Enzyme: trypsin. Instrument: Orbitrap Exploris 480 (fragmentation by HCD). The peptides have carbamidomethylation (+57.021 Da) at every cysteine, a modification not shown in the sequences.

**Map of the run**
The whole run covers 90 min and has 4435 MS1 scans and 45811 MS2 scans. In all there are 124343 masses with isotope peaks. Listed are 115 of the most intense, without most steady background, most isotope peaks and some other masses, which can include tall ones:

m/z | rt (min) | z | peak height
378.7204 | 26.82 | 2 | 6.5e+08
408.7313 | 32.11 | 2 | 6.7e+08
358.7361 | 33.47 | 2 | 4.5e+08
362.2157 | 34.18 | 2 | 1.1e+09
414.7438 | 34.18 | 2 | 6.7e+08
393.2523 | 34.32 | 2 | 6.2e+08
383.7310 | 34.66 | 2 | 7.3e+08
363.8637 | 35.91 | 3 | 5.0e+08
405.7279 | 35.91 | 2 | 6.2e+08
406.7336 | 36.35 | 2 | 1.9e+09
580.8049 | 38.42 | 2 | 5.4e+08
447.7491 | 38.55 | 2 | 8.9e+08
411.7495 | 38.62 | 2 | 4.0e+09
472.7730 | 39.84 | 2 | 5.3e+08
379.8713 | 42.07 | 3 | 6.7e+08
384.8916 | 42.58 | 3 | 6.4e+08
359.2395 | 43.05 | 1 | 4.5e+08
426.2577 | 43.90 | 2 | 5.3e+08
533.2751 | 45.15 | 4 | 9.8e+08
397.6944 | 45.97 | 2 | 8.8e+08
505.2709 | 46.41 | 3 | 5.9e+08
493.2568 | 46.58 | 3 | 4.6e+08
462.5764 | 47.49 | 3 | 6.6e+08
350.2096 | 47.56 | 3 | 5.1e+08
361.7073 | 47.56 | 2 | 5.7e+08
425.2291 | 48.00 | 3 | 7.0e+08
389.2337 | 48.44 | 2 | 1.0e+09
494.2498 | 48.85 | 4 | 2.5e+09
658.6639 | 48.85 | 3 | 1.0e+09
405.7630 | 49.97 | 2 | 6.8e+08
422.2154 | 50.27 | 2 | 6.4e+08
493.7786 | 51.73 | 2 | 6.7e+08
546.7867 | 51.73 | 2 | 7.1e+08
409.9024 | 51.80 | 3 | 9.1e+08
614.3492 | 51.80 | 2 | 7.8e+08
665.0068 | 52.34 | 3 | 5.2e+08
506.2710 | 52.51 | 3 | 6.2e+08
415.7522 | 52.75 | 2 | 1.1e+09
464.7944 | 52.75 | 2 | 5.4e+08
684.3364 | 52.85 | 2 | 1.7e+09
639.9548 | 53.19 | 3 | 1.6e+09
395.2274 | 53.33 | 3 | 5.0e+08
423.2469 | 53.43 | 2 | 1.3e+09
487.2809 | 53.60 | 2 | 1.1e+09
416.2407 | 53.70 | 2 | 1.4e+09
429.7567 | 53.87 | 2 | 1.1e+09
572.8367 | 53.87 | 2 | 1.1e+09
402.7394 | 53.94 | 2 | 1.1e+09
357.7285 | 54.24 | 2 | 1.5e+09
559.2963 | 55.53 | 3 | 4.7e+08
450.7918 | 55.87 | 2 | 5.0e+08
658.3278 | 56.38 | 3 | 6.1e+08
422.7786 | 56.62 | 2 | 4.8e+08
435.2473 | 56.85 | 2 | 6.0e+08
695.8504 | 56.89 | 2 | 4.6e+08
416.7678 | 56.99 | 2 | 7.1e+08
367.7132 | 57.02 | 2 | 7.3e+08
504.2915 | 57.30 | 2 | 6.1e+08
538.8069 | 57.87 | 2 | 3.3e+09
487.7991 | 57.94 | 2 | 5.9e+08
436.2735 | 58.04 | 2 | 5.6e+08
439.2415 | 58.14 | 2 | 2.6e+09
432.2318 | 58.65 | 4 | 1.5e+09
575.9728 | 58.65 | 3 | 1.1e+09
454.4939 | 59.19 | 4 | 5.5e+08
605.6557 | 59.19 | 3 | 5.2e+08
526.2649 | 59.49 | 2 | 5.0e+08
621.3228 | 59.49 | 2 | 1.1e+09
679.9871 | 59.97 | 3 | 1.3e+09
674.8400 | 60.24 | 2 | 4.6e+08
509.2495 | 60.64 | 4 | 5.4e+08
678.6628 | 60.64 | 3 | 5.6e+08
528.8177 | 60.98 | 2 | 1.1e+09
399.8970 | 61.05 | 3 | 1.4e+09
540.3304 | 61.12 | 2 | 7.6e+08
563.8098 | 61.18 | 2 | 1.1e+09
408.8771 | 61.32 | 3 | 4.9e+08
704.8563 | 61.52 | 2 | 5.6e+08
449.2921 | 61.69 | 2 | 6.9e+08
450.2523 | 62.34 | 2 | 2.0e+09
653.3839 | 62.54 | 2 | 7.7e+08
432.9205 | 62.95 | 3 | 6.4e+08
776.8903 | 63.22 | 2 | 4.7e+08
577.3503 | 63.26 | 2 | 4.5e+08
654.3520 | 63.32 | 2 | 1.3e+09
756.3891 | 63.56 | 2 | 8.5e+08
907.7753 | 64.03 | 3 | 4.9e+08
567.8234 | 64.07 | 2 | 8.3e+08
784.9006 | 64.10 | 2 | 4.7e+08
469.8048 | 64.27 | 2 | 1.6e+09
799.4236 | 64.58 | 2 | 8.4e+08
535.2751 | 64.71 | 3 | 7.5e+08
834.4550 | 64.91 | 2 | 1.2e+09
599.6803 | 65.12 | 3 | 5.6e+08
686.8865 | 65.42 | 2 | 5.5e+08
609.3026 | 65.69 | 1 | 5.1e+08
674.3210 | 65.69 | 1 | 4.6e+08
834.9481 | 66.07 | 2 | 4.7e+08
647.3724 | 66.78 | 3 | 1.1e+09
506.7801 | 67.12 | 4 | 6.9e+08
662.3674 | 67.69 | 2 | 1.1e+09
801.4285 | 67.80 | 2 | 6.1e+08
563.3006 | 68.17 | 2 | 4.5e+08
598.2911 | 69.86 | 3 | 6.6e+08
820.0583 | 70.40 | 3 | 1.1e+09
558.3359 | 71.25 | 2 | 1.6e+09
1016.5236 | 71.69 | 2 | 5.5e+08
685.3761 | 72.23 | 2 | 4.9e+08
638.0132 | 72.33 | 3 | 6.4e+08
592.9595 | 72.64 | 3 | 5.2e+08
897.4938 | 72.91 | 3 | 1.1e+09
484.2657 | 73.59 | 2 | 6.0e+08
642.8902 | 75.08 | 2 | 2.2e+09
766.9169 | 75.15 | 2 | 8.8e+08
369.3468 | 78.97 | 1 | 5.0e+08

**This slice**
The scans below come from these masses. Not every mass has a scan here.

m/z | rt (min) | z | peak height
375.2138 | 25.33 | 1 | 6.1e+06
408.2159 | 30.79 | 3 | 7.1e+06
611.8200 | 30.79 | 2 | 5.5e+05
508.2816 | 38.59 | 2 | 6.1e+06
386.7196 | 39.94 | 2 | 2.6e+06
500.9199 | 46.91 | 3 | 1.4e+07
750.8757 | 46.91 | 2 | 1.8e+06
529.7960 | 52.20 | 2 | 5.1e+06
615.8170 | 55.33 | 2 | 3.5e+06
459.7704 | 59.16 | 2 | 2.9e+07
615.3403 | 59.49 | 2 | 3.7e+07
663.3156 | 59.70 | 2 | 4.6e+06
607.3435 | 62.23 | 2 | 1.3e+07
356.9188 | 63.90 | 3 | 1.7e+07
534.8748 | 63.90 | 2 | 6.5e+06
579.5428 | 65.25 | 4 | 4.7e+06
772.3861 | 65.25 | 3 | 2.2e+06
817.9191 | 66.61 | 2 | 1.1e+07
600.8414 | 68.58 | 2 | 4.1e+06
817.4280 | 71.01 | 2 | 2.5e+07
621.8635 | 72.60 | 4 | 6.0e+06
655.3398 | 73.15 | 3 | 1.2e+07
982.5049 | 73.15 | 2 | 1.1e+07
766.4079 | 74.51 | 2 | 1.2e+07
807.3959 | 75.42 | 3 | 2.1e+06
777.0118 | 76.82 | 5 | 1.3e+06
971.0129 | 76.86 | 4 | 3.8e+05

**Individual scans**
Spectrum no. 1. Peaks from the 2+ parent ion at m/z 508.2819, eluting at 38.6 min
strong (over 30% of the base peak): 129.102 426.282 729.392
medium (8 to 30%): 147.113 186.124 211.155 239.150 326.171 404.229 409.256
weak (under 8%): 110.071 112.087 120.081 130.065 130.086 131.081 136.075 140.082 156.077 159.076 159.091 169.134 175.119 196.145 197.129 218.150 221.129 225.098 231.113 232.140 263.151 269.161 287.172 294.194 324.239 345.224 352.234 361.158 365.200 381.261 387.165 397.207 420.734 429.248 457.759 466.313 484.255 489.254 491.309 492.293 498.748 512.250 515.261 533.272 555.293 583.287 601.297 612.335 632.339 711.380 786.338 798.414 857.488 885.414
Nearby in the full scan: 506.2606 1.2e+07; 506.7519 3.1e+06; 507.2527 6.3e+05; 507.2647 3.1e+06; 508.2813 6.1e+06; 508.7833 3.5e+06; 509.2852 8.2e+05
Suggested sequence: TGKPVEWAK
Certainty: high
Fragment ions:
m/z 129.102: y1-18
m/z 130.086: y1-17
m/z 131.081: a2
m/z 147.113: y1
m/z 159.076: b2
m/z 159.091: immonium W
m/z 218.150: y2
m/z 269.161: b3-18
m/z 287.172: b3
m/z 326.171: internal PVE
m/z 365.200: y6^2
m/z 387.165: internal EWA
m/z 404.229: y3
m/z 420.734: y7-17^2
m/z 429.248: y7^2
m/z 457.759: y8^2
m/z 512.250: internal PVEW
m/z 515.261: y4-18
m/z 533.272: y4
m/z 583.287: internal PVEWA
m/z 612.335: b6
m/z 632.339: y5
m/z 711.380: y6-18
m/z 729.392: y6
m/z 798.414: b7
m/z 857.488: y7

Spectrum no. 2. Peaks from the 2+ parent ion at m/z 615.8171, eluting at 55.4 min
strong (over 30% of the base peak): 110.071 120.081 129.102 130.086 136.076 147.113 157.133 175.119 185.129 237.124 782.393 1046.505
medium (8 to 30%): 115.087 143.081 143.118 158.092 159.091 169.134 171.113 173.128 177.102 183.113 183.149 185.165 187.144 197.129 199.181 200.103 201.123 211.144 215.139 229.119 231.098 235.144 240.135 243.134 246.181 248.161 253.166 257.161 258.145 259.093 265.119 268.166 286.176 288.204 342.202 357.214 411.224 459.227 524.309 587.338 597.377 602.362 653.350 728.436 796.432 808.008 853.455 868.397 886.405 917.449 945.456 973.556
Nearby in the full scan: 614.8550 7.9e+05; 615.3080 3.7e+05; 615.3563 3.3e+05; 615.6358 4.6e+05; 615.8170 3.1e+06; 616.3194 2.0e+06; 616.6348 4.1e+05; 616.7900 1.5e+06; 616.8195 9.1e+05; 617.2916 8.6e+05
Suggested sequence: ALTYEELYTK
Certainty: high
Fragment ions:
m/z 129.102: y1-18
m/z 130.086: y1-17
m/z 136.076: immonium Y
m/z 147.113: y1
m/z 157.133: a2
m/z 185.129: b2
m/z 248.161: y2
m/z 268.166: b3-18
m/z 286.176: b3
m/z 411.224: y3
m/z 524.309: y4
m/z 653.350: y5
m/z 782.393: y6
m/z 945.456: y7
m/z 1046.505: y8

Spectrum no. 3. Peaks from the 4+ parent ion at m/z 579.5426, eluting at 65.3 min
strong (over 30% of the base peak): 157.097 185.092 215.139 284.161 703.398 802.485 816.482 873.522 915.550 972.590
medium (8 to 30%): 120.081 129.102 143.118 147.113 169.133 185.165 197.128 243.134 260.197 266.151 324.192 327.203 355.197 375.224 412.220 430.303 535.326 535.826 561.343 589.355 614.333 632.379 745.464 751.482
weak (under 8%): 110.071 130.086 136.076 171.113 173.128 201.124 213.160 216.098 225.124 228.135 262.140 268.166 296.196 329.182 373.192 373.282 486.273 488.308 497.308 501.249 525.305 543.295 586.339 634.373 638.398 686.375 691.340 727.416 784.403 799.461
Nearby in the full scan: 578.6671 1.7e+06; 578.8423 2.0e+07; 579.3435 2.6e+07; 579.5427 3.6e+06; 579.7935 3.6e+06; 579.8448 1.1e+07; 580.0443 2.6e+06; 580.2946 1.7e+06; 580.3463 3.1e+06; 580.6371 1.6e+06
Suggested sequence: TNYDHPFAFDNELLIQHLK
Certainty: fairly high
Fragment ions:
m/z 110.071: immonium H
m/z 120.081: immonium F
m/z 129.102: y1-18
m/z 130.086: y1-17
m/z 136.076: immonium Y
m/z 147.113: y1
m/z 216.098: b2
m/z 260.197: y2
m/z 488.308: y8-18^2
m/z 497.308: y8^2
m/z 638.398: y5
m/z 751.482: y6

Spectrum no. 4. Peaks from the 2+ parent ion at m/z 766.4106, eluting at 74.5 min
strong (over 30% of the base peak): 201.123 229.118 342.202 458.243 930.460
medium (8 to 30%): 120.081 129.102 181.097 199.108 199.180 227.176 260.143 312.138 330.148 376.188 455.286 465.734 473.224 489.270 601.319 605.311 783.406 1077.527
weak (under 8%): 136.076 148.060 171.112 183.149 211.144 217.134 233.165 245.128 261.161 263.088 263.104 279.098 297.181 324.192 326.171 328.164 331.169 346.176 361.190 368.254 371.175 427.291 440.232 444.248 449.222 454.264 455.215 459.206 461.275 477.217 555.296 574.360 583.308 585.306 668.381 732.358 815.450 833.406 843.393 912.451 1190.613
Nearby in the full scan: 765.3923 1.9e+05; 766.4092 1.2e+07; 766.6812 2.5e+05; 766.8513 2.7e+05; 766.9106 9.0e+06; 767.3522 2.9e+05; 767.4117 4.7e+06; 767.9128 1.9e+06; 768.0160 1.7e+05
Suggested sequence: DILLFPTMKPLDE
Certainty: high
Fragment ions:
m/z 120.081: immonium F
m/z 148.060: y1
m/z 171.112: internal PT-28
m/z 181.097: internal PT-18
m/z 183.149: internal PL-28
m/z 199.108: internal PT
m/z 199.180: internal IL-28
m/z 201.123: a2
m/z 211.144: internal PL
m/z 217.134: internal FP-28
m/z 227.176: internal IL
m/z 229.118: b2
m/z 233.165: internal LF-28
m/z 245.128: internal FP
m/z 260.143: internal MK
m/z 261.161: internal LF
m/z 263.088: y2
m/z 312.138: internal PTM-18
m/z 324.192: b3-18
m/z 326.171: internal PLD
m/z 328.164: internal FPT-18
m/z 330.148: internal PTM
m/z 342.202: b3
m/z 346.176: internal FPT
m/z 361.190: internal TMK
m/z 427.291: a4
m/z 454.264: internal KPLD
m/z 455.215: y4-18
m/z 455.286: b4
m/z 458.243: internal PTMK
m/z 465.734: y8^2
m/z 473.224: y4
m/z 477.217: internal FPTM
m/z 555.296: internal PTMKP
m/z 583.308: y5-18
m/z 601.319: y5
m/z 668.381: internal PTMKPL
m/z 732.358: y6
m/z 833.406: y7
m/z 912.451: y8-18
m/z 930.460: y8
m/z 1077.527: y9
m/z 1190.613: y10

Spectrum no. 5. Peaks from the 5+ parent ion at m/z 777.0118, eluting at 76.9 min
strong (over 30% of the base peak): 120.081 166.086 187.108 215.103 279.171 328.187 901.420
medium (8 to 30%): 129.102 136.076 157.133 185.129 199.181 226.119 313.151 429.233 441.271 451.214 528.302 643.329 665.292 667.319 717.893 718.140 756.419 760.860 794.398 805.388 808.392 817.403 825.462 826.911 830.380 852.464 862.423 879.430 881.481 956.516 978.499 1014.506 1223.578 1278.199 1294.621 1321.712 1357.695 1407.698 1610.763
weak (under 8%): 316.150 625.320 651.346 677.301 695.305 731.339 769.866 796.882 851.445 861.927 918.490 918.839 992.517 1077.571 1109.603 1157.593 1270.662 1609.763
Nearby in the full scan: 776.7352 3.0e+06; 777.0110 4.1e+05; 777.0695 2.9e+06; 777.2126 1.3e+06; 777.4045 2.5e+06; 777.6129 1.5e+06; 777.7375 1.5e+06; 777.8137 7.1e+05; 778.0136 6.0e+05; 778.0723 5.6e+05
Suggested sequence: VHPGEFYALPQSPQIFKQLLMVSGMEKYFQIVR
Certainty: fairly high
Fragment ions:
m/z 120.081: immonium F
m/z 136.076: immonium Y
m/z 313.151: internal PQS
m/z 451.214: b8^2
m/z 651.346: internal PQSPQI
m/z 665.292: internal PGEFYA
m/z 667.319: b6
m/z 794.398: y13^2
m/z 825.462: y6
m/z 830.380: b7
m/z 852.464: y21^3
m/z 881.481: y22^3
m/z 901.420: b8
m/z 956.516: y24^3
m/z 1014.506: b9
m/z 1270.662: y10
m/z 1278.199: y21^2
m/z 1321.712: y22^2
m/z 1357.695: y11

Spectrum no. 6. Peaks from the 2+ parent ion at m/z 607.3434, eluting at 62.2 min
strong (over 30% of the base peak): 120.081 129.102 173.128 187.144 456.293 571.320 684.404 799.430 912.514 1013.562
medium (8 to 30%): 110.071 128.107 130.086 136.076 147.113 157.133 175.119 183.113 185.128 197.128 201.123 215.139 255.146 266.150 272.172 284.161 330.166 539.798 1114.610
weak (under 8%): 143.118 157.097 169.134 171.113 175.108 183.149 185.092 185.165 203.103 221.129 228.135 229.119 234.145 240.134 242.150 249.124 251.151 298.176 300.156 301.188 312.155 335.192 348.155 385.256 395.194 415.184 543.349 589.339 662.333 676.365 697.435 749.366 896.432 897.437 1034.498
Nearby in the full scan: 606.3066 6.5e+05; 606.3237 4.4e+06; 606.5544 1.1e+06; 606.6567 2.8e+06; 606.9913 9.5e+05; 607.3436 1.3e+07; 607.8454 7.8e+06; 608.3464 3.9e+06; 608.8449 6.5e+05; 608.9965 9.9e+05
Suggested sequence: VTTLDLDALPR
Certainty: high
Fragment ions:
m/z 173.128: a2
m/z 175.108: internal TT-28
m/z 175.119: y1
m/z 183.113: b2-18
m/z 185.092: internal TT-18
m/z 187.144: internal TL-28
m/z 197.128: internal TL-18
m/z 201.123: b2
m/z 203.103: internal TT
m/z 215.139: internal TL
m/z 229.119: internal LD
m/z 255.146: y2-17
m/z 272.172: y2
m/z 284.161: b3-18
m/z 300.156: internal LDA
m/z 312.155: internal TLD-18
m/z 330.166: internal TLD
m/z 385.256: y3
m/z 415.184: internal DLDA
m/z 456.293: y4
m/z 571.320: y5
m/z 684.404: y6
m/z 799.430: y7
m/z 912.514: y8
m/z 1013.562: y9
m/z 1114.610: y10
Apparently also in the isolation window: LAGVLTDLHFSPTETSK (3+), giving y1 147.113, b2 185.128, y2 234.145, b3 242.150, y3 335.192, y6 662.333, y7 749.366, y8 896.432

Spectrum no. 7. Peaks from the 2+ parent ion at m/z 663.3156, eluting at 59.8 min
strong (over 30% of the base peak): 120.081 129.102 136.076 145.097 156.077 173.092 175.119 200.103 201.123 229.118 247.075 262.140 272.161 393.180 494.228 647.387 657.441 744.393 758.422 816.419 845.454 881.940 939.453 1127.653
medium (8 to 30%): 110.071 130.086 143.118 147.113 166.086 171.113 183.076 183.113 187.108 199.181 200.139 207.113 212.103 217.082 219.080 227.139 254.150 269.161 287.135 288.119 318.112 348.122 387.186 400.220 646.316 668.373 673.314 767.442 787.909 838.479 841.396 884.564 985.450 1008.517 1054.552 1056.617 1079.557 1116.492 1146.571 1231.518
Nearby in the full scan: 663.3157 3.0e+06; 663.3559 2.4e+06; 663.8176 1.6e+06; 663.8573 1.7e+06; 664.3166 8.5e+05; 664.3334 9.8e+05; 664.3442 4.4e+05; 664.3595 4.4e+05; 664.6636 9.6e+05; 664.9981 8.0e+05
Suggested sequence: MDAYSPMLIER
Certainty: fairly high
Fragment ions:
m/z 136.076: immonium Y
m/z 175.119: y1
m/z 219.080: a2
m/z 247.075: b2
m/z 287.135: y2-17
m/z 318.112: b3
m/z 400.220: y3-17
m/z 758.422: y6
m/z 845.454: y7
m/z 1008.517: y8
m/z 1079.557: y9

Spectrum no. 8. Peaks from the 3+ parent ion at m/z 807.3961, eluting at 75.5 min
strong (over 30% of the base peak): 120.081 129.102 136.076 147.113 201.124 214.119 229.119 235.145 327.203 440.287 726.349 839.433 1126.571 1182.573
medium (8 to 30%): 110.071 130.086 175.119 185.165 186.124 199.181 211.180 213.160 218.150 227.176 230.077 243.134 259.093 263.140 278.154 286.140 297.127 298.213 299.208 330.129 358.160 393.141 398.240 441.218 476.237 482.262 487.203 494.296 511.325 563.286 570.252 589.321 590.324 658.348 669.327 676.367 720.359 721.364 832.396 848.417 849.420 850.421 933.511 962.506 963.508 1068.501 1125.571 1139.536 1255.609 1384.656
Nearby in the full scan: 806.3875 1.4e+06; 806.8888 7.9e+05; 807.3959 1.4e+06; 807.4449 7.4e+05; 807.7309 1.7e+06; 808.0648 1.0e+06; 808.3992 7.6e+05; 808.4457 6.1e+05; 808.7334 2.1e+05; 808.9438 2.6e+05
Suggested sequence: YVGTAALYNDAVDDILGVEYMK
Certainty: high
Fragment ions:
m/z 129.102: y1-18
m/z 130.086: y1-17
m/z 136.076: immonium Y
m/z 147.113: y1
m/z 235.145: a2
m/z 263.140: b2
m/z 278.154: y2
m/z 286.140: internal DAV
m/z 330.129: internal VDD
m/z 393.141: internal YND
m/z 441.218: y3
m/z 563.286: b6
m/z 669.327: y5
m/z 676.367: b7
m/z 726.349: y6
m/z 839.433: b8
m/z 1068.501: b10
m/z 1139.536: b11
m/z 1182.573: y10
Apparently also in the isolation window: DLEEYLQMLEEAK (2+), giving y2 218.150, b2 229.119, b3 358.160, y4 476.237, b4 487.203, y5 589.321, y6 720.359, y7 848.417

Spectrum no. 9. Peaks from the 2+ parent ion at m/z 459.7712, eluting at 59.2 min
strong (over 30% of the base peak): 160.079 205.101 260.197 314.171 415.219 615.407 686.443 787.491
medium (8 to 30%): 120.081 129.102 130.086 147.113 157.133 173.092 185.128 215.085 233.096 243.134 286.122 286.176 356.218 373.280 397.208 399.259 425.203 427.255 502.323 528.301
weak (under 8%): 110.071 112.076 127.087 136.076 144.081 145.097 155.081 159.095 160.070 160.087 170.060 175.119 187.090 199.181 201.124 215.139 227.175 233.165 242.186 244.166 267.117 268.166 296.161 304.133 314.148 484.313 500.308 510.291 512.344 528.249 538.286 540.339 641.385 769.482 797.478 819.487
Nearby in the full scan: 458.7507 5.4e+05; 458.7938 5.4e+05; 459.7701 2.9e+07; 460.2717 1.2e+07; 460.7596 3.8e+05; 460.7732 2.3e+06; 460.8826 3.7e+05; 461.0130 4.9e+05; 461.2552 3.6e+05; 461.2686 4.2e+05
Suggested sequence: MTAIEILK
Certainty: high
Fragment ions:
m/z 129.102: y1-18
m/z 130.086: y1-17
m/z 145.097: internal TA-28
m/z 147.113: y1
m/z 155.081: internal TA-18
m/z 157.133: internal AI-28
m/z 173.092: internal TA
m/z 185.128: internal AI
m/z 199.181: internal IL-28
m/z 205.101: a2
m/z 215.085: b2-18
m/z 215.139: internal IE-28
m/z 227.175: internal IL
m/z 233.096: b2
m/z 242.186: y2-18
m/z 243.134: internal IE
m/z 260.197: y2
m/z 268.166: internal TAI-18
m/z 286.122: b3-18
m/z 286.176: internal TAI
m/z 296.161: internal AIE-18
m/z 304.133: b3
m/z 314.171: internal AIE
m/z 356.218: internal IEI
m/z 373.280: y3
m/z 415.219: internal TAIE
m/z 427.255: internal AIEI
m/z 484.313: y4-18
m/z 502.323: y4
m/z 528.249: b5-18
m/z 615.407: y5
m/z 686.443: y6
m/z 769.482: y7-18
m/z 787.491: y7

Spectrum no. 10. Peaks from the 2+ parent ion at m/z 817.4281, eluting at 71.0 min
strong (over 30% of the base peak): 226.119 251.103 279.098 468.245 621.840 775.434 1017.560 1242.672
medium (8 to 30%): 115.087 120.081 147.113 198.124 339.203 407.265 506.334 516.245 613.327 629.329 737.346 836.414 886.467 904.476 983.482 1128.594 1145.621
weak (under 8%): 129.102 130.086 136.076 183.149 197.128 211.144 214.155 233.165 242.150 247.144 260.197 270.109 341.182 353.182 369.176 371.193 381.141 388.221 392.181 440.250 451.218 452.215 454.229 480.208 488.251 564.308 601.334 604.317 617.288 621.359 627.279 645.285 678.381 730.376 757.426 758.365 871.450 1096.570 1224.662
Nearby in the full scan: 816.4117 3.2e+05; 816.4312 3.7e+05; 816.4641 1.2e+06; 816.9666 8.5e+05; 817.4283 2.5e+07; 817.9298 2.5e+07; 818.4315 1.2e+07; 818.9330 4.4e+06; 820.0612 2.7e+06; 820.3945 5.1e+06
Suggested sequence: DYLPQLEPGDVFIK
Certainty: high
Fragment ions:
m/z 120.081: immonium F
m/z 129.102: y1-18
m/z 130.086: y1-17
m/z 136.076: immonium Y
m/z 147.113: y1
m/z 183.149: internal LP-28
m/z 198.124: internal PQ-28
m/z 211.144: internal LP
m/z 214.155: internal QL-28
m/z 226.119: internal PQ
m/z 242.150: internal QL
m/z 247.144: internal VF
m/z 251.103: a2
m/z 260.197: y2
m/z 270.109: internal PGD
m/z 279.098: b2
m/z 339.203: internal LPQ
m/z 353.182: internal QLE-18
m/z 369.176: internal PGDV
m/z 371.193: internal QLE
m/z 388.221: y7^2
m/z 392.181: b3
m/z 407.265: y3
m/z 468.245: internal PQLE
m/z 506.334: y4
m/z 516.245: internal PGDVF
m/z 564.308: y10-18^2
m/z 613.327: y11-17^2
m/z 617.288: b5
m/z 621.359: y5
m/z 621.840: y11^2
m/z 629.329: internal PGDVFI
m/z 678.381: y6
m/z 730.376: b6
m/z 757.426: y7-18
m/z 775.434: y7
m/z 886.467: y8-18
m/z 904.476: y8
m/z 1017.560: y9
m/z 1128.594: y10-17
m/z 1145.621: y10
m/z 1224.662: y11-18
m/z 1242.672: y11

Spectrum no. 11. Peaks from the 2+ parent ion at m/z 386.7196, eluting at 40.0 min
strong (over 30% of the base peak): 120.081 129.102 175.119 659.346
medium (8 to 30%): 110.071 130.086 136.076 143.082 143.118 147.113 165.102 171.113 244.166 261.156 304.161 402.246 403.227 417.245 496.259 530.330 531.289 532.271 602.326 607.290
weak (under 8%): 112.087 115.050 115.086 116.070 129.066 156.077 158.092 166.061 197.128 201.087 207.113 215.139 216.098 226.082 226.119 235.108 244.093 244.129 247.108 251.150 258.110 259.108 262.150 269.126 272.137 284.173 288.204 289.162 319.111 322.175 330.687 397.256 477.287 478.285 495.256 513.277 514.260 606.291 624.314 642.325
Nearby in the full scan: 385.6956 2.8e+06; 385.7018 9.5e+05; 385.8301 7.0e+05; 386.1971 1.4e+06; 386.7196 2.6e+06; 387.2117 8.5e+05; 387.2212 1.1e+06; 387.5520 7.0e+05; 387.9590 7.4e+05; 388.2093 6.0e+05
Suggested sequence: LGAELNR
Certainty: high
Fragment ions:
m/z 112.087: immonium R-17
m/z 143.118: a2
m/z 158.092: y1-17
m/z 171.113: b2
m/z 175.119: y1
m/z 258.110: internal GAE
m/z 272.137: y2-17
m/z 289.162: y2
m/z 402.246: y3
m/z 513.277: y4-18
m/z 514.260: y4-17
m/z 531.289: y4
m/z 602.326: y5
m/z 642.325: y6-17
m/z 659.346: y6

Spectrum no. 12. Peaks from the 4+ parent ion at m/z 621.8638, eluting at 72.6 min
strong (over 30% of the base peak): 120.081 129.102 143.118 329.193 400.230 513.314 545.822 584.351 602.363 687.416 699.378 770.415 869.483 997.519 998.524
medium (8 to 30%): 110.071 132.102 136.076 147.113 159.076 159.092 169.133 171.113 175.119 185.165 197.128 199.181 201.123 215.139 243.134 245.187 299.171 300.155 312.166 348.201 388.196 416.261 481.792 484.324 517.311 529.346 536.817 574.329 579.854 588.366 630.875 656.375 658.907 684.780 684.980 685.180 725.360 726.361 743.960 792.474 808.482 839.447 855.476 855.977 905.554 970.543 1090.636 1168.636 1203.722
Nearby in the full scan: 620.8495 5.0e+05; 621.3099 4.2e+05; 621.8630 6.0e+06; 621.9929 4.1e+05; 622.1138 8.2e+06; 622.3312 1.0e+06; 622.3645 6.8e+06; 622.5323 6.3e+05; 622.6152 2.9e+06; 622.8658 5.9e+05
Suggested sequence: KIQHATIIGAGLIGIEVADAIAGPR
Certainty: high
Fragment ions:
m/z 110.071: immonium H
m/z 143.118: internal IG-28
m/z 171.113: internal IG
m/z 175.119: y1
m/z 197.128: internal TI-18
m/z 215.139: internal TI
m/z 243.134: internal IE
m/z 299.171: internal IGAG
m/z 300.155: internal GIE
m/z 312.166: y3-17
m/z 329.193: y3
m/z 400.230: y4
m/z 481.792: b9^2
m/z 513.314: y5
m/z 517.311: b10^2
m/z 536.817: b11-18^2
m/z 545.822: b11^2
m/z 584.351: y6
m/z 602.363: b12^2
m/z 658.907: b13^2
m/z 687.416: b14^2
m/z 699.378: y7
m/z 743.960: b15^2
m/z 770.415: y8
m/z 792.474: b7
m/z 808.482: b16^2
m/z 869.483: y9
m/z 905.554: b8
m/z 998.524: y10
m/z 1090.636: b11
m/z 1168.636: y12
m/z 1203.722: b12

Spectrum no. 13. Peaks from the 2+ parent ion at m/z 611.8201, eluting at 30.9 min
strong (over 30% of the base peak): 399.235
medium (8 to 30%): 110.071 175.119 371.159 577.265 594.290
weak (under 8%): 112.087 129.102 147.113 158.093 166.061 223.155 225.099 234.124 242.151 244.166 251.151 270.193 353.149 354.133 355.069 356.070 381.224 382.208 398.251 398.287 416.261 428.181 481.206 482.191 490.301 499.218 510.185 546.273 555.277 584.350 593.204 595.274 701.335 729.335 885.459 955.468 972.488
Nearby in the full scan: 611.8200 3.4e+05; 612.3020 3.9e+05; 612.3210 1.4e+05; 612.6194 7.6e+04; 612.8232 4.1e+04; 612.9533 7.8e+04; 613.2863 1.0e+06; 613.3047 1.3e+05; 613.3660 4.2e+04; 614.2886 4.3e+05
Suggested sequence: IHSGVYANHPK
Certainty: high
Fragment ions:
m/z 110.071: immonium H
m/z 129.102: y1-18
m/z 147.113: y1
m/z 223.155: a2
m/z 244.166: y2
m/z 251.151: b2
m/z 381.224: y3
m/z 546.273: y10-18^2
m/z 555.277: y10^2
m/z 885.459: y8
m/z 955.468: y9-17
m/z 972.488: y9

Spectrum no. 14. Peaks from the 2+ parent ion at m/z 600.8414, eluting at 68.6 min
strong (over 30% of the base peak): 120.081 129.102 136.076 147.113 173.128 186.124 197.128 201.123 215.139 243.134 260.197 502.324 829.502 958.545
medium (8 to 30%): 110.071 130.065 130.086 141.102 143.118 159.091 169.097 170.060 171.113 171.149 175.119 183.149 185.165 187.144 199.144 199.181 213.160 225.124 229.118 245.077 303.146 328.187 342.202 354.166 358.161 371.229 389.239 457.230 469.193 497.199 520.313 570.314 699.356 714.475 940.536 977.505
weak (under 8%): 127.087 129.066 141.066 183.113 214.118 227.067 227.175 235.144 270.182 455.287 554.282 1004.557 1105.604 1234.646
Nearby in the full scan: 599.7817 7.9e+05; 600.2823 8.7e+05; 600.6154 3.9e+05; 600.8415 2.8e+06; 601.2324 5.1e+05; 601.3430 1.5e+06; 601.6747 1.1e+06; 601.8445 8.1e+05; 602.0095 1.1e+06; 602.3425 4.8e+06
Suggested sequence: ELEDIVLELK
Certainty: high
Fragment ions:
m/z 129.102: y1-18
m/z 130.086: y1-17
m/z 147.113: y1
m/z 185.165: internal IV-28
m/z 201.123: internal DI-28
m/z 213.160: internal IV
m/z 215.139: a2
m/z 225.124: b2-18
m/z 227.067: internal ED-18
m/z 229.118: internal DI
m/z 243.134: b2
m/z 245.077: internal ED
m/z 260.197: y2
m/z 328.187: internal DIV
m/z 342.202: internal VLE
m/z 354.166: b3-18
m/z 358.161: internal LED
m/z 371.229: y3-18
m/z 389.239: y3
m/z 455.287: internal IVLE
m/z 457.230: internal EDIV
m/z 469.193: b4-18
m/z 502.324: y4
m/z 699.356: b6
m/z 714.475: y6
m/z 829.502: y7
m/z 940.536: y8-18
m/z 958.545: y8

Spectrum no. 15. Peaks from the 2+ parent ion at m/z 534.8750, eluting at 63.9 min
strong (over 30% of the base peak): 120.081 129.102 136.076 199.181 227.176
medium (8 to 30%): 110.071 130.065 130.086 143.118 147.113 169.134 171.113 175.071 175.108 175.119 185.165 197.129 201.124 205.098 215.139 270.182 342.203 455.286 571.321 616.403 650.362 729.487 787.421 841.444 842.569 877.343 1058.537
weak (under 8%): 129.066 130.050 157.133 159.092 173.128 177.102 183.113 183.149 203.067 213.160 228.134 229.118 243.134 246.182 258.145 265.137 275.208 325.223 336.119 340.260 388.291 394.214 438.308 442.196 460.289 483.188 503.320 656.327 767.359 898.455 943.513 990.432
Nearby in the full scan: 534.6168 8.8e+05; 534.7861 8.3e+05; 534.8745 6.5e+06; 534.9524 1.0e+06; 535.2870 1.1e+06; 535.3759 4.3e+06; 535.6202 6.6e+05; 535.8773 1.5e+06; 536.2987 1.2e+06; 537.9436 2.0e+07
Suggested sequence: LLILIDLKK
Certainty: high
Fragment ions:
m/z 129.102: y1-18
m/z 130.086: y1-17
m/z 147.113: y1
m/z 199.181: a2
m/z 227.176: b2
m/z 275.208: y2
m/z 340.260: b3
m/z 342.203: internal LID
m/z 388.291: y3
m/z 455.286: internal ILID
m/z 503.320: y4
m/z 616.403: y5
m/z 729.487: y6
m/z 842.569: y7

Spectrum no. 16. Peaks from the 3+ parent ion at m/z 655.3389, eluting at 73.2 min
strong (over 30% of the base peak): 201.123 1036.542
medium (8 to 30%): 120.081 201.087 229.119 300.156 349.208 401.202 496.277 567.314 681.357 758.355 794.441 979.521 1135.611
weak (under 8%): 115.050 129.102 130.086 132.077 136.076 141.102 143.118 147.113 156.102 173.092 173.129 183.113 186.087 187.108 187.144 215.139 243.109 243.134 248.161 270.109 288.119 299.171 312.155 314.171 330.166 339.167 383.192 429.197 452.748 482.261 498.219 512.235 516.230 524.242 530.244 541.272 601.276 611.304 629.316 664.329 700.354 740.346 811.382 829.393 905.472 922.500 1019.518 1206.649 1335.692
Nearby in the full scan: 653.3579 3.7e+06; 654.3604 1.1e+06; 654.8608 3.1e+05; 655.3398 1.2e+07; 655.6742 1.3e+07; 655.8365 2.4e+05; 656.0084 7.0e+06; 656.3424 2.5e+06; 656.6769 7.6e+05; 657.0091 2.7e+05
Suggested sequence: DIAESLEAVGGQLNAFTTK
Certainty: high
Fragment ions:
m/z 115.050: internal GG
m/z 120.081: immonium F
m/z 129.102: y1-18
m/z 130.086: y1-17
m/z 147.113: y1
m/z 173.092: internal AE-28
m/z 186.087: internal GQ
m/z 201.087: internal AE
m/z 201.123: a2
m/z 215.139: internal LE-28
m/z 229.119: b2
m/z 243.109: internal GGQ
m/z 243.134: internal LE
m/z 248.161: y2
m/z 270.109: internal AES-18
m/z 288.119: internal AES
m/z 299.171: internal GQL
m/z 300.156: b3
m/z 312.155: internal ESL-18
m/z 314.171: internal IAE
m/z 330.166: internal ESL
m/z 349.208: y3
m/z 401.202: a4
m/z 429.197: b4
m/z 452.748: y8-18^2
m/z 496.277: y4
m/z 498.219: b5-18
m/z 516.230: b5
m/z 567.314: y5
m/z 611.304: b6-18
m/z 629.316: b6
m/z 664.329: y6-17
m/z 681.357: y6
m/z 740.346: b7-18
m/z 758.355: b7
m/z 794.441: y7
m/z 811.382: b8-18
m/z 829.393: b8
m/z 905.472: y8-17
m/z 922.500: y8
m/z 979.521: y9
m/z 1019.518: y10-17
m/z 1036.542: y10
m/z 1135.611: y11
m/z 1206.649: y12
m/z 1335.692: y13

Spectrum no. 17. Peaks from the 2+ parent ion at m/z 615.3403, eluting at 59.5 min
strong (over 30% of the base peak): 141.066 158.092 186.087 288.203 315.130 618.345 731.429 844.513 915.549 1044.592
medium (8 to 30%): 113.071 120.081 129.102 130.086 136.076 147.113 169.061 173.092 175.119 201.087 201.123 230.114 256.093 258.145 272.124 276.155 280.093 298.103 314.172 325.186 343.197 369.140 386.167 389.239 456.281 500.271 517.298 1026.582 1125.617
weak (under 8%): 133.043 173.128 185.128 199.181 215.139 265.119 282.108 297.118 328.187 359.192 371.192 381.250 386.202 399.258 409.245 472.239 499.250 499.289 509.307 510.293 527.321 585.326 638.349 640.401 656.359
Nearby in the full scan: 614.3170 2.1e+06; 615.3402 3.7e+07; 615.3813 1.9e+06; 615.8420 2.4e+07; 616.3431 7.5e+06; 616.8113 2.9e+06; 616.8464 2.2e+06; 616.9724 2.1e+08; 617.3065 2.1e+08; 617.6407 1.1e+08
Suggested sequence: NAEALLTQIEK
Certainty: high
Fragment ions:
m/z 129.102: y1-18
m/z 130.086: y1-17
m/z 147.113: y1
m/z 158.092: a2
m/z 169.061: b2-17
m/z 173.092: internal AE-28
m/z 185.128: internal AL
m/z 186.087: b2
m/z 201.087: internal AE
m/z 215.139: internal LT
m/z 230.114: internal TQ
m/z 258.145: y2-18
m/z 272.124: internal AEA
m/z 276.155: y2
m/z 297.118: b3-18
m/z 298.103: b3-17
m/z 314.172: internal EAL
m/z 315.130: b3
m/z 325.186: internal LTQ-18
m/z 343.197: internal LTQ
m/z 369.140: b4-17
m/z 371.192: internal QIE
m/z 386.167: b4
m/z 389.239: y3
m/z 399.258: internal ALLT
m/z 456.281: internal LLTQ
m/z 472.239: internal TQIE
m/z 499.250: b5
m/z 499.289: y4-18
m/z 500.271: y4-17
m/z 517.298: y4
m/z 618.345: y5
m/z 731.429: y6
m/z 844.513: y7
m/z 915.549: y8
m/z 1026.582: y9-18
m/z 1044.592: y9

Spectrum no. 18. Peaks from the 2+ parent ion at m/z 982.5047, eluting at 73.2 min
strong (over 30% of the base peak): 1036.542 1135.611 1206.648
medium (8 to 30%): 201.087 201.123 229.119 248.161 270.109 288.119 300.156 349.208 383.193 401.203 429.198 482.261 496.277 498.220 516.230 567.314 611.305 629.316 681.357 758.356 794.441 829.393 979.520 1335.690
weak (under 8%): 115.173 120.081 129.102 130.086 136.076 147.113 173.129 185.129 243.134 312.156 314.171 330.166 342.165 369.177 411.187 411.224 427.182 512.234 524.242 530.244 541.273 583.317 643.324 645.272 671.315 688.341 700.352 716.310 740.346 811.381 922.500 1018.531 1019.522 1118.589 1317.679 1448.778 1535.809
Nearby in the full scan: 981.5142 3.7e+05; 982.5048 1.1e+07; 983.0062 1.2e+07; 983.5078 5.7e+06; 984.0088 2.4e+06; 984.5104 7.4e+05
Same neutral mass as scan 16, at another charge and at about the same time. The peaks in common include that scan's y6, y7, y8, y9, y10, y11, y12 and y13.
Suggested sequence: DIAESLEAVGGQLNAFTTK
Certainty: high
Fragment ions:
m/z 120.081: immonium F
m/z 129.102: y1-18
m/z 130.086: y1-17
m/z 147.113: y1
m/z 185.129: internal IA
m/z 201.087: internal AE
m/z 201.123: a2
m/z 229.119: b2
m/z 243.134: internal LE
m/z 248.161: y2
m/z 270.109: internal AES-18
m/z 288.119: internal AES
m/z 300.156: b3
m/z 312.156: internal ESL-18
m/z 314.171: internal IAE
m/z 330.166: internal ESL
m/z 349.208: y3
m/z 401.203: a4
m/z 411.187: b4-18
m/z 429.198: b4
m/z 496.277: y4
m/z 498.220: b5-18
m/z 516.230: b5
m/z 567.314: y5
m/z 611.305: b6-18
m/z 629.316: b6
m/z 681.357: y6
m/z 740.346: b7-18
m/z 758.356: b7
m/z 794.441: y7
m/z 811.381: b8-18
m/z 829.393: b8
m/z 922.500: y8
m/z 979.520: y9
m/z 1018.531: y10-18
m/z 1019.522: y10-17
m/z 1036.542: y10
m/z 1118.589: y11-17
m/z 1135.611: y11
m/z 1206.648: y12
m/z 1317.679: y13-18
m/z 1335.690: y13
m/z 1448.778: y14
m/z 1535.809: y15

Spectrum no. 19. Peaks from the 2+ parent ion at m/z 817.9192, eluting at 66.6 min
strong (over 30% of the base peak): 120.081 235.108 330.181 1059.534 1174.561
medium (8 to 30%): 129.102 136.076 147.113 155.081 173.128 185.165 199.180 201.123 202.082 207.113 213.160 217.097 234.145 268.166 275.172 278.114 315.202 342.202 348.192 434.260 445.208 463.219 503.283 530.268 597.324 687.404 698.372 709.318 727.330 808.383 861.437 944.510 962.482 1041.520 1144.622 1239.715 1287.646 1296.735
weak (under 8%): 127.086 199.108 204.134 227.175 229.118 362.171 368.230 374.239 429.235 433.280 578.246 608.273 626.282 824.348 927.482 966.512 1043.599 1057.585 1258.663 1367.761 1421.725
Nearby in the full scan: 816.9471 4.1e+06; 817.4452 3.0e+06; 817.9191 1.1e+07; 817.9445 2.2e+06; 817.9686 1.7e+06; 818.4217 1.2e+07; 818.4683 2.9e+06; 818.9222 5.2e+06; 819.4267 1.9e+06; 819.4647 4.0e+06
Suggested sequence: FSILDPTYTYTVSK
Certainty: high
Fragment ions:
m/z 120.081: immonium F
m/z 129.102: y1-18
m/z 136.076: immonium Y
m/z 147.113: y1
m/z 173.128: internal SI-28
m/z 199.108: internal PT
m/z 199.180: internal IL-28
m/z 201.123: internal SI
m/z 207.113: a2
m/z 217.097: b2-18
m/z 227.175: internal IL
m/z 229.118: internal LD
m/z 234.145: y2
m/z 235.108: b2
m/z 315.202: y3-18
m/z 330.181: b3-18
m/z 342.202: internal ILD
m/z 348.192: b3
m/z 362.171: internal PTY
m/z 429.235: internal SILD
m/z 434.260: y4
m/z 463.219: internal PTYT
m/z 530.268: y9^2
m/z 597.324: y5
m/z 626.282: internal PTYTY
m/z 698.372: y6
m/z 727.330: internal PTYTYT
m/z 861.437: y7
m/z 962.482: y8
m/z 1041.520: y9-18
m/z 1059.534: y9
m/z 1174.561: y10
m/z 1287.646: y11
Apparently also in the isolation window: VLYNSIQEAIEVAGK (2+), giving y2 204.134, b2 213.160, y3 275.172, y4 374.239, y5 503.283, y7 687.404, y9 944.510, y10 1057.585, y11 1144.622, y12 1258.663, y13 1421.725

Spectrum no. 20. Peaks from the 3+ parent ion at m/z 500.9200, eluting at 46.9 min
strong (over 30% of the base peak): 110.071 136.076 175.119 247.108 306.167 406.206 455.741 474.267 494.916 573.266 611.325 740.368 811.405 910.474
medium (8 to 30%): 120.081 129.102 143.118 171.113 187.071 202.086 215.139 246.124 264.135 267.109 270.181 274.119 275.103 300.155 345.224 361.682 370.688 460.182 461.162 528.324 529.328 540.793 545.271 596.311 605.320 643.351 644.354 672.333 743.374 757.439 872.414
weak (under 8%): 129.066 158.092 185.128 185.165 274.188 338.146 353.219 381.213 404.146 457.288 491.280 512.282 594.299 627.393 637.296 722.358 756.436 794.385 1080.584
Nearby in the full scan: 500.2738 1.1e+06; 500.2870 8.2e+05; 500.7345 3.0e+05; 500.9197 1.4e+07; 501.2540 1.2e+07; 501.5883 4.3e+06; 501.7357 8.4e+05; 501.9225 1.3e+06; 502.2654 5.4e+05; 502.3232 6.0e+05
Suggested sequence: QYEGLVAEHEAVR
Certainty: high
Fragment ions:
m/z 110.071: immonium H
m/z 136.076: immonium Y
m/z 143.118: internal GL-28
m/z 158.092: y1-17
m/z 171.113: internal GL
m/z 175.119: y1
m/z 187.071: internal EG
m/z 264.135: a2
m/z 267.109: internal EH
m/z 270.181: internal GLV
m/z 274.119: b2-18
m/z 274.188: y2
m/z 275.103: b2-17
m/z 300.155: internal EGL
m/z 306.167: y5^2
m/z 338.146: internal AEH
m/z 345.224: y3
m/z 361.682: y6-18^2
m/z 370.688: y6^2
m/z 404.146: b3-17
m/z 406.206: y7^2
m/z 455.741: y8^2
m/z 460.182: b4-18
m/z 461.162: b4-17
m/z 474.267: y4
m/z 494.916: precursor-18^3
m/z 512.282: y9^2
m/z 540.793: y10^2
m/z 573.266: b5-18
m/z 594.299: y5-17
m/z 596.311: y11-18^2
m/z 605.320: y11^2
m/z 611.325: y5
m/z 672.333: b6-18
m/z 722.358: y6-18
m/z 740.368: y6
m/z 743.374: b7-18
m/z 794.385: y7-17
m/z 811.405: y7
m/z 872.414: b8-18
m/z 910.474: y8
m/z 1080.584: y10

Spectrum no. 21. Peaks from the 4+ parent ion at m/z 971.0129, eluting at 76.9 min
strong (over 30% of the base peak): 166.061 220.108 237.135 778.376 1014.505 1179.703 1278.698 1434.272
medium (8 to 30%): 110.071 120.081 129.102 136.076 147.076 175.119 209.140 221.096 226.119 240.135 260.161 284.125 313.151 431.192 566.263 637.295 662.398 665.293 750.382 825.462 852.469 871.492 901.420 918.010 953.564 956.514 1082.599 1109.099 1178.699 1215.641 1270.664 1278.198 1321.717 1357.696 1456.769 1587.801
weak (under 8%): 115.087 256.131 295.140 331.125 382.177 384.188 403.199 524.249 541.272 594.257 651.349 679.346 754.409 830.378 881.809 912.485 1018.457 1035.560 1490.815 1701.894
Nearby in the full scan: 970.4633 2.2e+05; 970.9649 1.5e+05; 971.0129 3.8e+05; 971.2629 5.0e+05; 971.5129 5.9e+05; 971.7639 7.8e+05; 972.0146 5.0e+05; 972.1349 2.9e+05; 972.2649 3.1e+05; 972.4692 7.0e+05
Same neutral mass as scan 5, in a different charge state and at about the same time. Shared peaks include that scan's b9, y6, y10, y11, y21^2, y21^3, y22^2 and y24^3.
Suggested sequence: VHPGEFYALPQSPQIFKQLLMVSGMEKYFQIVR
Certainty: high
Fragment ions:
m/z 110.071: immonium H
m/z 120.081: immonium F
m/z 136.076: immonium Y
m/z 175.119: y1
m/z 209.140: a2
m/z 226.119: internal PQ
m/z 237.135: b2
m/z 284.125: internal PGE
m/z 295.140: internal PQS-18
m/z 313.151: internal PQS
m/z 382.177: internal FYA
m/z 431.192: internal PGEF
m/z 594.257: internal PGEFY
m/z 651.349: internal PQSPQI
m/z 662.398: y5
m/z 665.293: internal PGEFYA
m/z 679.346: y11^2
m/z 825.462: y6
m/z 830.378: b7
m/z 852.469: y21^3
m/z 901.420: b8
m/z 953.564: y7
m/z 956.514: y24^3
m/z 1014.505: b9
m/z 1035.560: y17^2
m/z 1082.599: y8
m/z 1109.099: y18^2
m/z 1215.641: y31^3
m/z 1270.664: y10
m/z 1278.198: y21^2
m/z 1278.698: y21^2+i
m/z 1321.717: y22^2
m/z 1357.696: y11
m/z 1434.272: y24^2
m/z 1456.769: y12
m/z 1490.815: y25^2
m/z 1587.801: y13

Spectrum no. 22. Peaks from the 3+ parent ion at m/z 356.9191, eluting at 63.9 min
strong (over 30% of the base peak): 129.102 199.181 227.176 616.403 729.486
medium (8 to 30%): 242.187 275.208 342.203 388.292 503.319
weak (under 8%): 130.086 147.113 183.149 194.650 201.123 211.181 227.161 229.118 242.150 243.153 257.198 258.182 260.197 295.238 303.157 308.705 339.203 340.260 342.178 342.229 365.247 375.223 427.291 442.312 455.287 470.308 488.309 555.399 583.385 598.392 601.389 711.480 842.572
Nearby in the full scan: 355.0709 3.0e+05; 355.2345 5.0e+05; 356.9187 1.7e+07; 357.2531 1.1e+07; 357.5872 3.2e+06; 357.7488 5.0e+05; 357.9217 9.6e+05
Same neutral mass as scan 15, at another charge and at about the same time. The peaks in common include scan 15's b3, y1, y2, y3, y4, y5, y6 and y7.
Suggested sequence: LLILIDLKK
Certainty: high
Fragment ions:
m/z 129.102: y1-18
m/z 130.086: y1-17
m/z 147.113: y1
m/z 194.650: y3^2
m/z 199.181: a2
m/z 201.123: internal ID-28
m/z 227.176: b2
m/z 229.118: internal ID
m/z 242.187: internal LK
m/z 257.198: y2-18
m/z 258.182: y2-17
m/z 275.208: y2
m/z 308.705: y5^2
m/z 340.260: b3
m/z 342.203: internal LID
m/z 365.247: y6^2
m/z 388.292: y3
m/z 455.287: internal ILID
m/z 503.319: y4
m/z 598.392: y5-18
m/z 616.403: y5
m/z 711.480: y6-18
m/z 729.486: y6
m/z 842.572: y7

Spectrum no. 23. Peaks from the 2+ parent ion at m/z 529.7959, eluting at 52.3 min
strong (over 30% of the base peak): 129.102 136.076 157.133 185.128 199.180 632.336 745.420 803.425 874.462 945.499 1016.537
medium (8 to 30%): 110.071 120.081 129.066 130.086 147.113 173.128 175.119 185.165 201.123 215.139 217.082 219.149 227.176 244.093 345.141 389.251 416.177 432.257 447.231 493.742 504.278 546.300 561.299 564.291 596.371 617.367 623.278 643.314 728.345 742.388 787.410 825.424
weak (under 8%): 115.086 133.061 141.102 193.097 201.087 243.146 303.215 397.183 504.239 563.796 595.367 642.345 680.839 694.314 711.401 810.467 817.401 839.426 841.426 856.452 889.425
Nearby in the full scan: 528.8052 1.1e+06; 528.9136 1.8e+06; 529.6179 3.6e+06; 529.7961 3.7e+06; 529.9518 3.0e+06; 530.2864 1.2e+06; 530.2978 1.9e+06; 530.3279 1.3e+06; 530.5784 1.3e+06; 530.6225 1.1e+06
Suggested sequence: LAEQSQIAAK
Certainty: high
Fragment ions:
m/z 129.102: y1-18
m/z 130.086: y1-17
m/z 147.113: y1
m/z 157.133: a2
m/z 185.128: b2
m/z 201.123: y2-17
m/z 345.141: internal EQS
m/z 416.177: internal AEQS
m/z 617.367: y6
m/z 745.420: y7
m/z 856.452: y8-18
m/z 874.462: y8
m/z 945.499: y9
Apparently also in the isolation window: LLTDQAAEIAEERK (3+), giving b2 227.176, y2 303.215, y3 432.257, y4 561.299, y5 632.336, b6 642.345, y9 1016.537

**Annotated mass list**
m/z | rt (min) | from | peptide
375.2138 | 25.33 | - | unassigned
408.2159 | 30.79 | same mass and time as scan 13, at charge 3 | IHSGVYANHPK
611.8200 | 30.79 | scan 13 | IHSGVYANHPK
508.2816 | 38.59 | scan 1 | TGKPVEWAK
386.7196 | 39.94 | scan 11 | LGAELNR
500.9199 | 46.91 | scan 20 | QYEGLVAEHEAVR
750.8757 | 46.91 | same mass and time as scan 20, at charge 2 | QYEGLVAEHEAVR
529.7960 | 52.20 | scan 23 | LAEQSQIAAK
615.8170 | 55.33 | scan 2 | ALTYEELYTK
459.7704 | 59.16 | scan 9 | MTAIEILK
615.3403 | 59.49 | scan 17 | NAEALLTQIEK
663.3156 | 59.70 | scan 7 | MDAYSPMLIER
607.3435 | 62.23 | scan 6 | VTTLDLDALPR
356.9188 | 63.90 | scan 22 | LLILIDLKK
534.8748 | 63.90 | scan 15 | LLILIDLKK
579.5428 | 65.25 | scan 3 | TNYDHPFAFDNELLIQHLK
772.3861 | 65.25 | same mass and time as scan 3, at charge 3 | TNYDHPFAFDNELLIQHLK
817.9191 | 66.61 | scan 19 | FSILDPTYTYTVSK
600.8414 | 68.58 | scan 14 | ELEDIVLELK
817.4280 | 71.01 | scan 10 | DYLPQLEPGDVFIK
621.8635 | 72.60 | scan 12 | KIQHATIIGAGLIGIEVADAIAGPR
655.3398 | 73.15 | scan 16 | DIAESLEAVGGQLNAFTTK
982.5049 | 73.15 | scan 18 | DIAESLEAVGGQLNAFTTK
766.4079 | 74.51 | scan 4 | DILLFPTMKPLDE
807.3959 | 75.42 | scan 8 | YVGTAALYNDAVDDILGVEYMK
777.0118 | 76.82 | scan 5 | VHPGEFYALPQSPQIFKQLLMVSGMEKYFQIVR
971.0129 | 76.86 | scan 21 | VHPGEFYALPQSPQIFKQLLMVSGMEKYFQIVR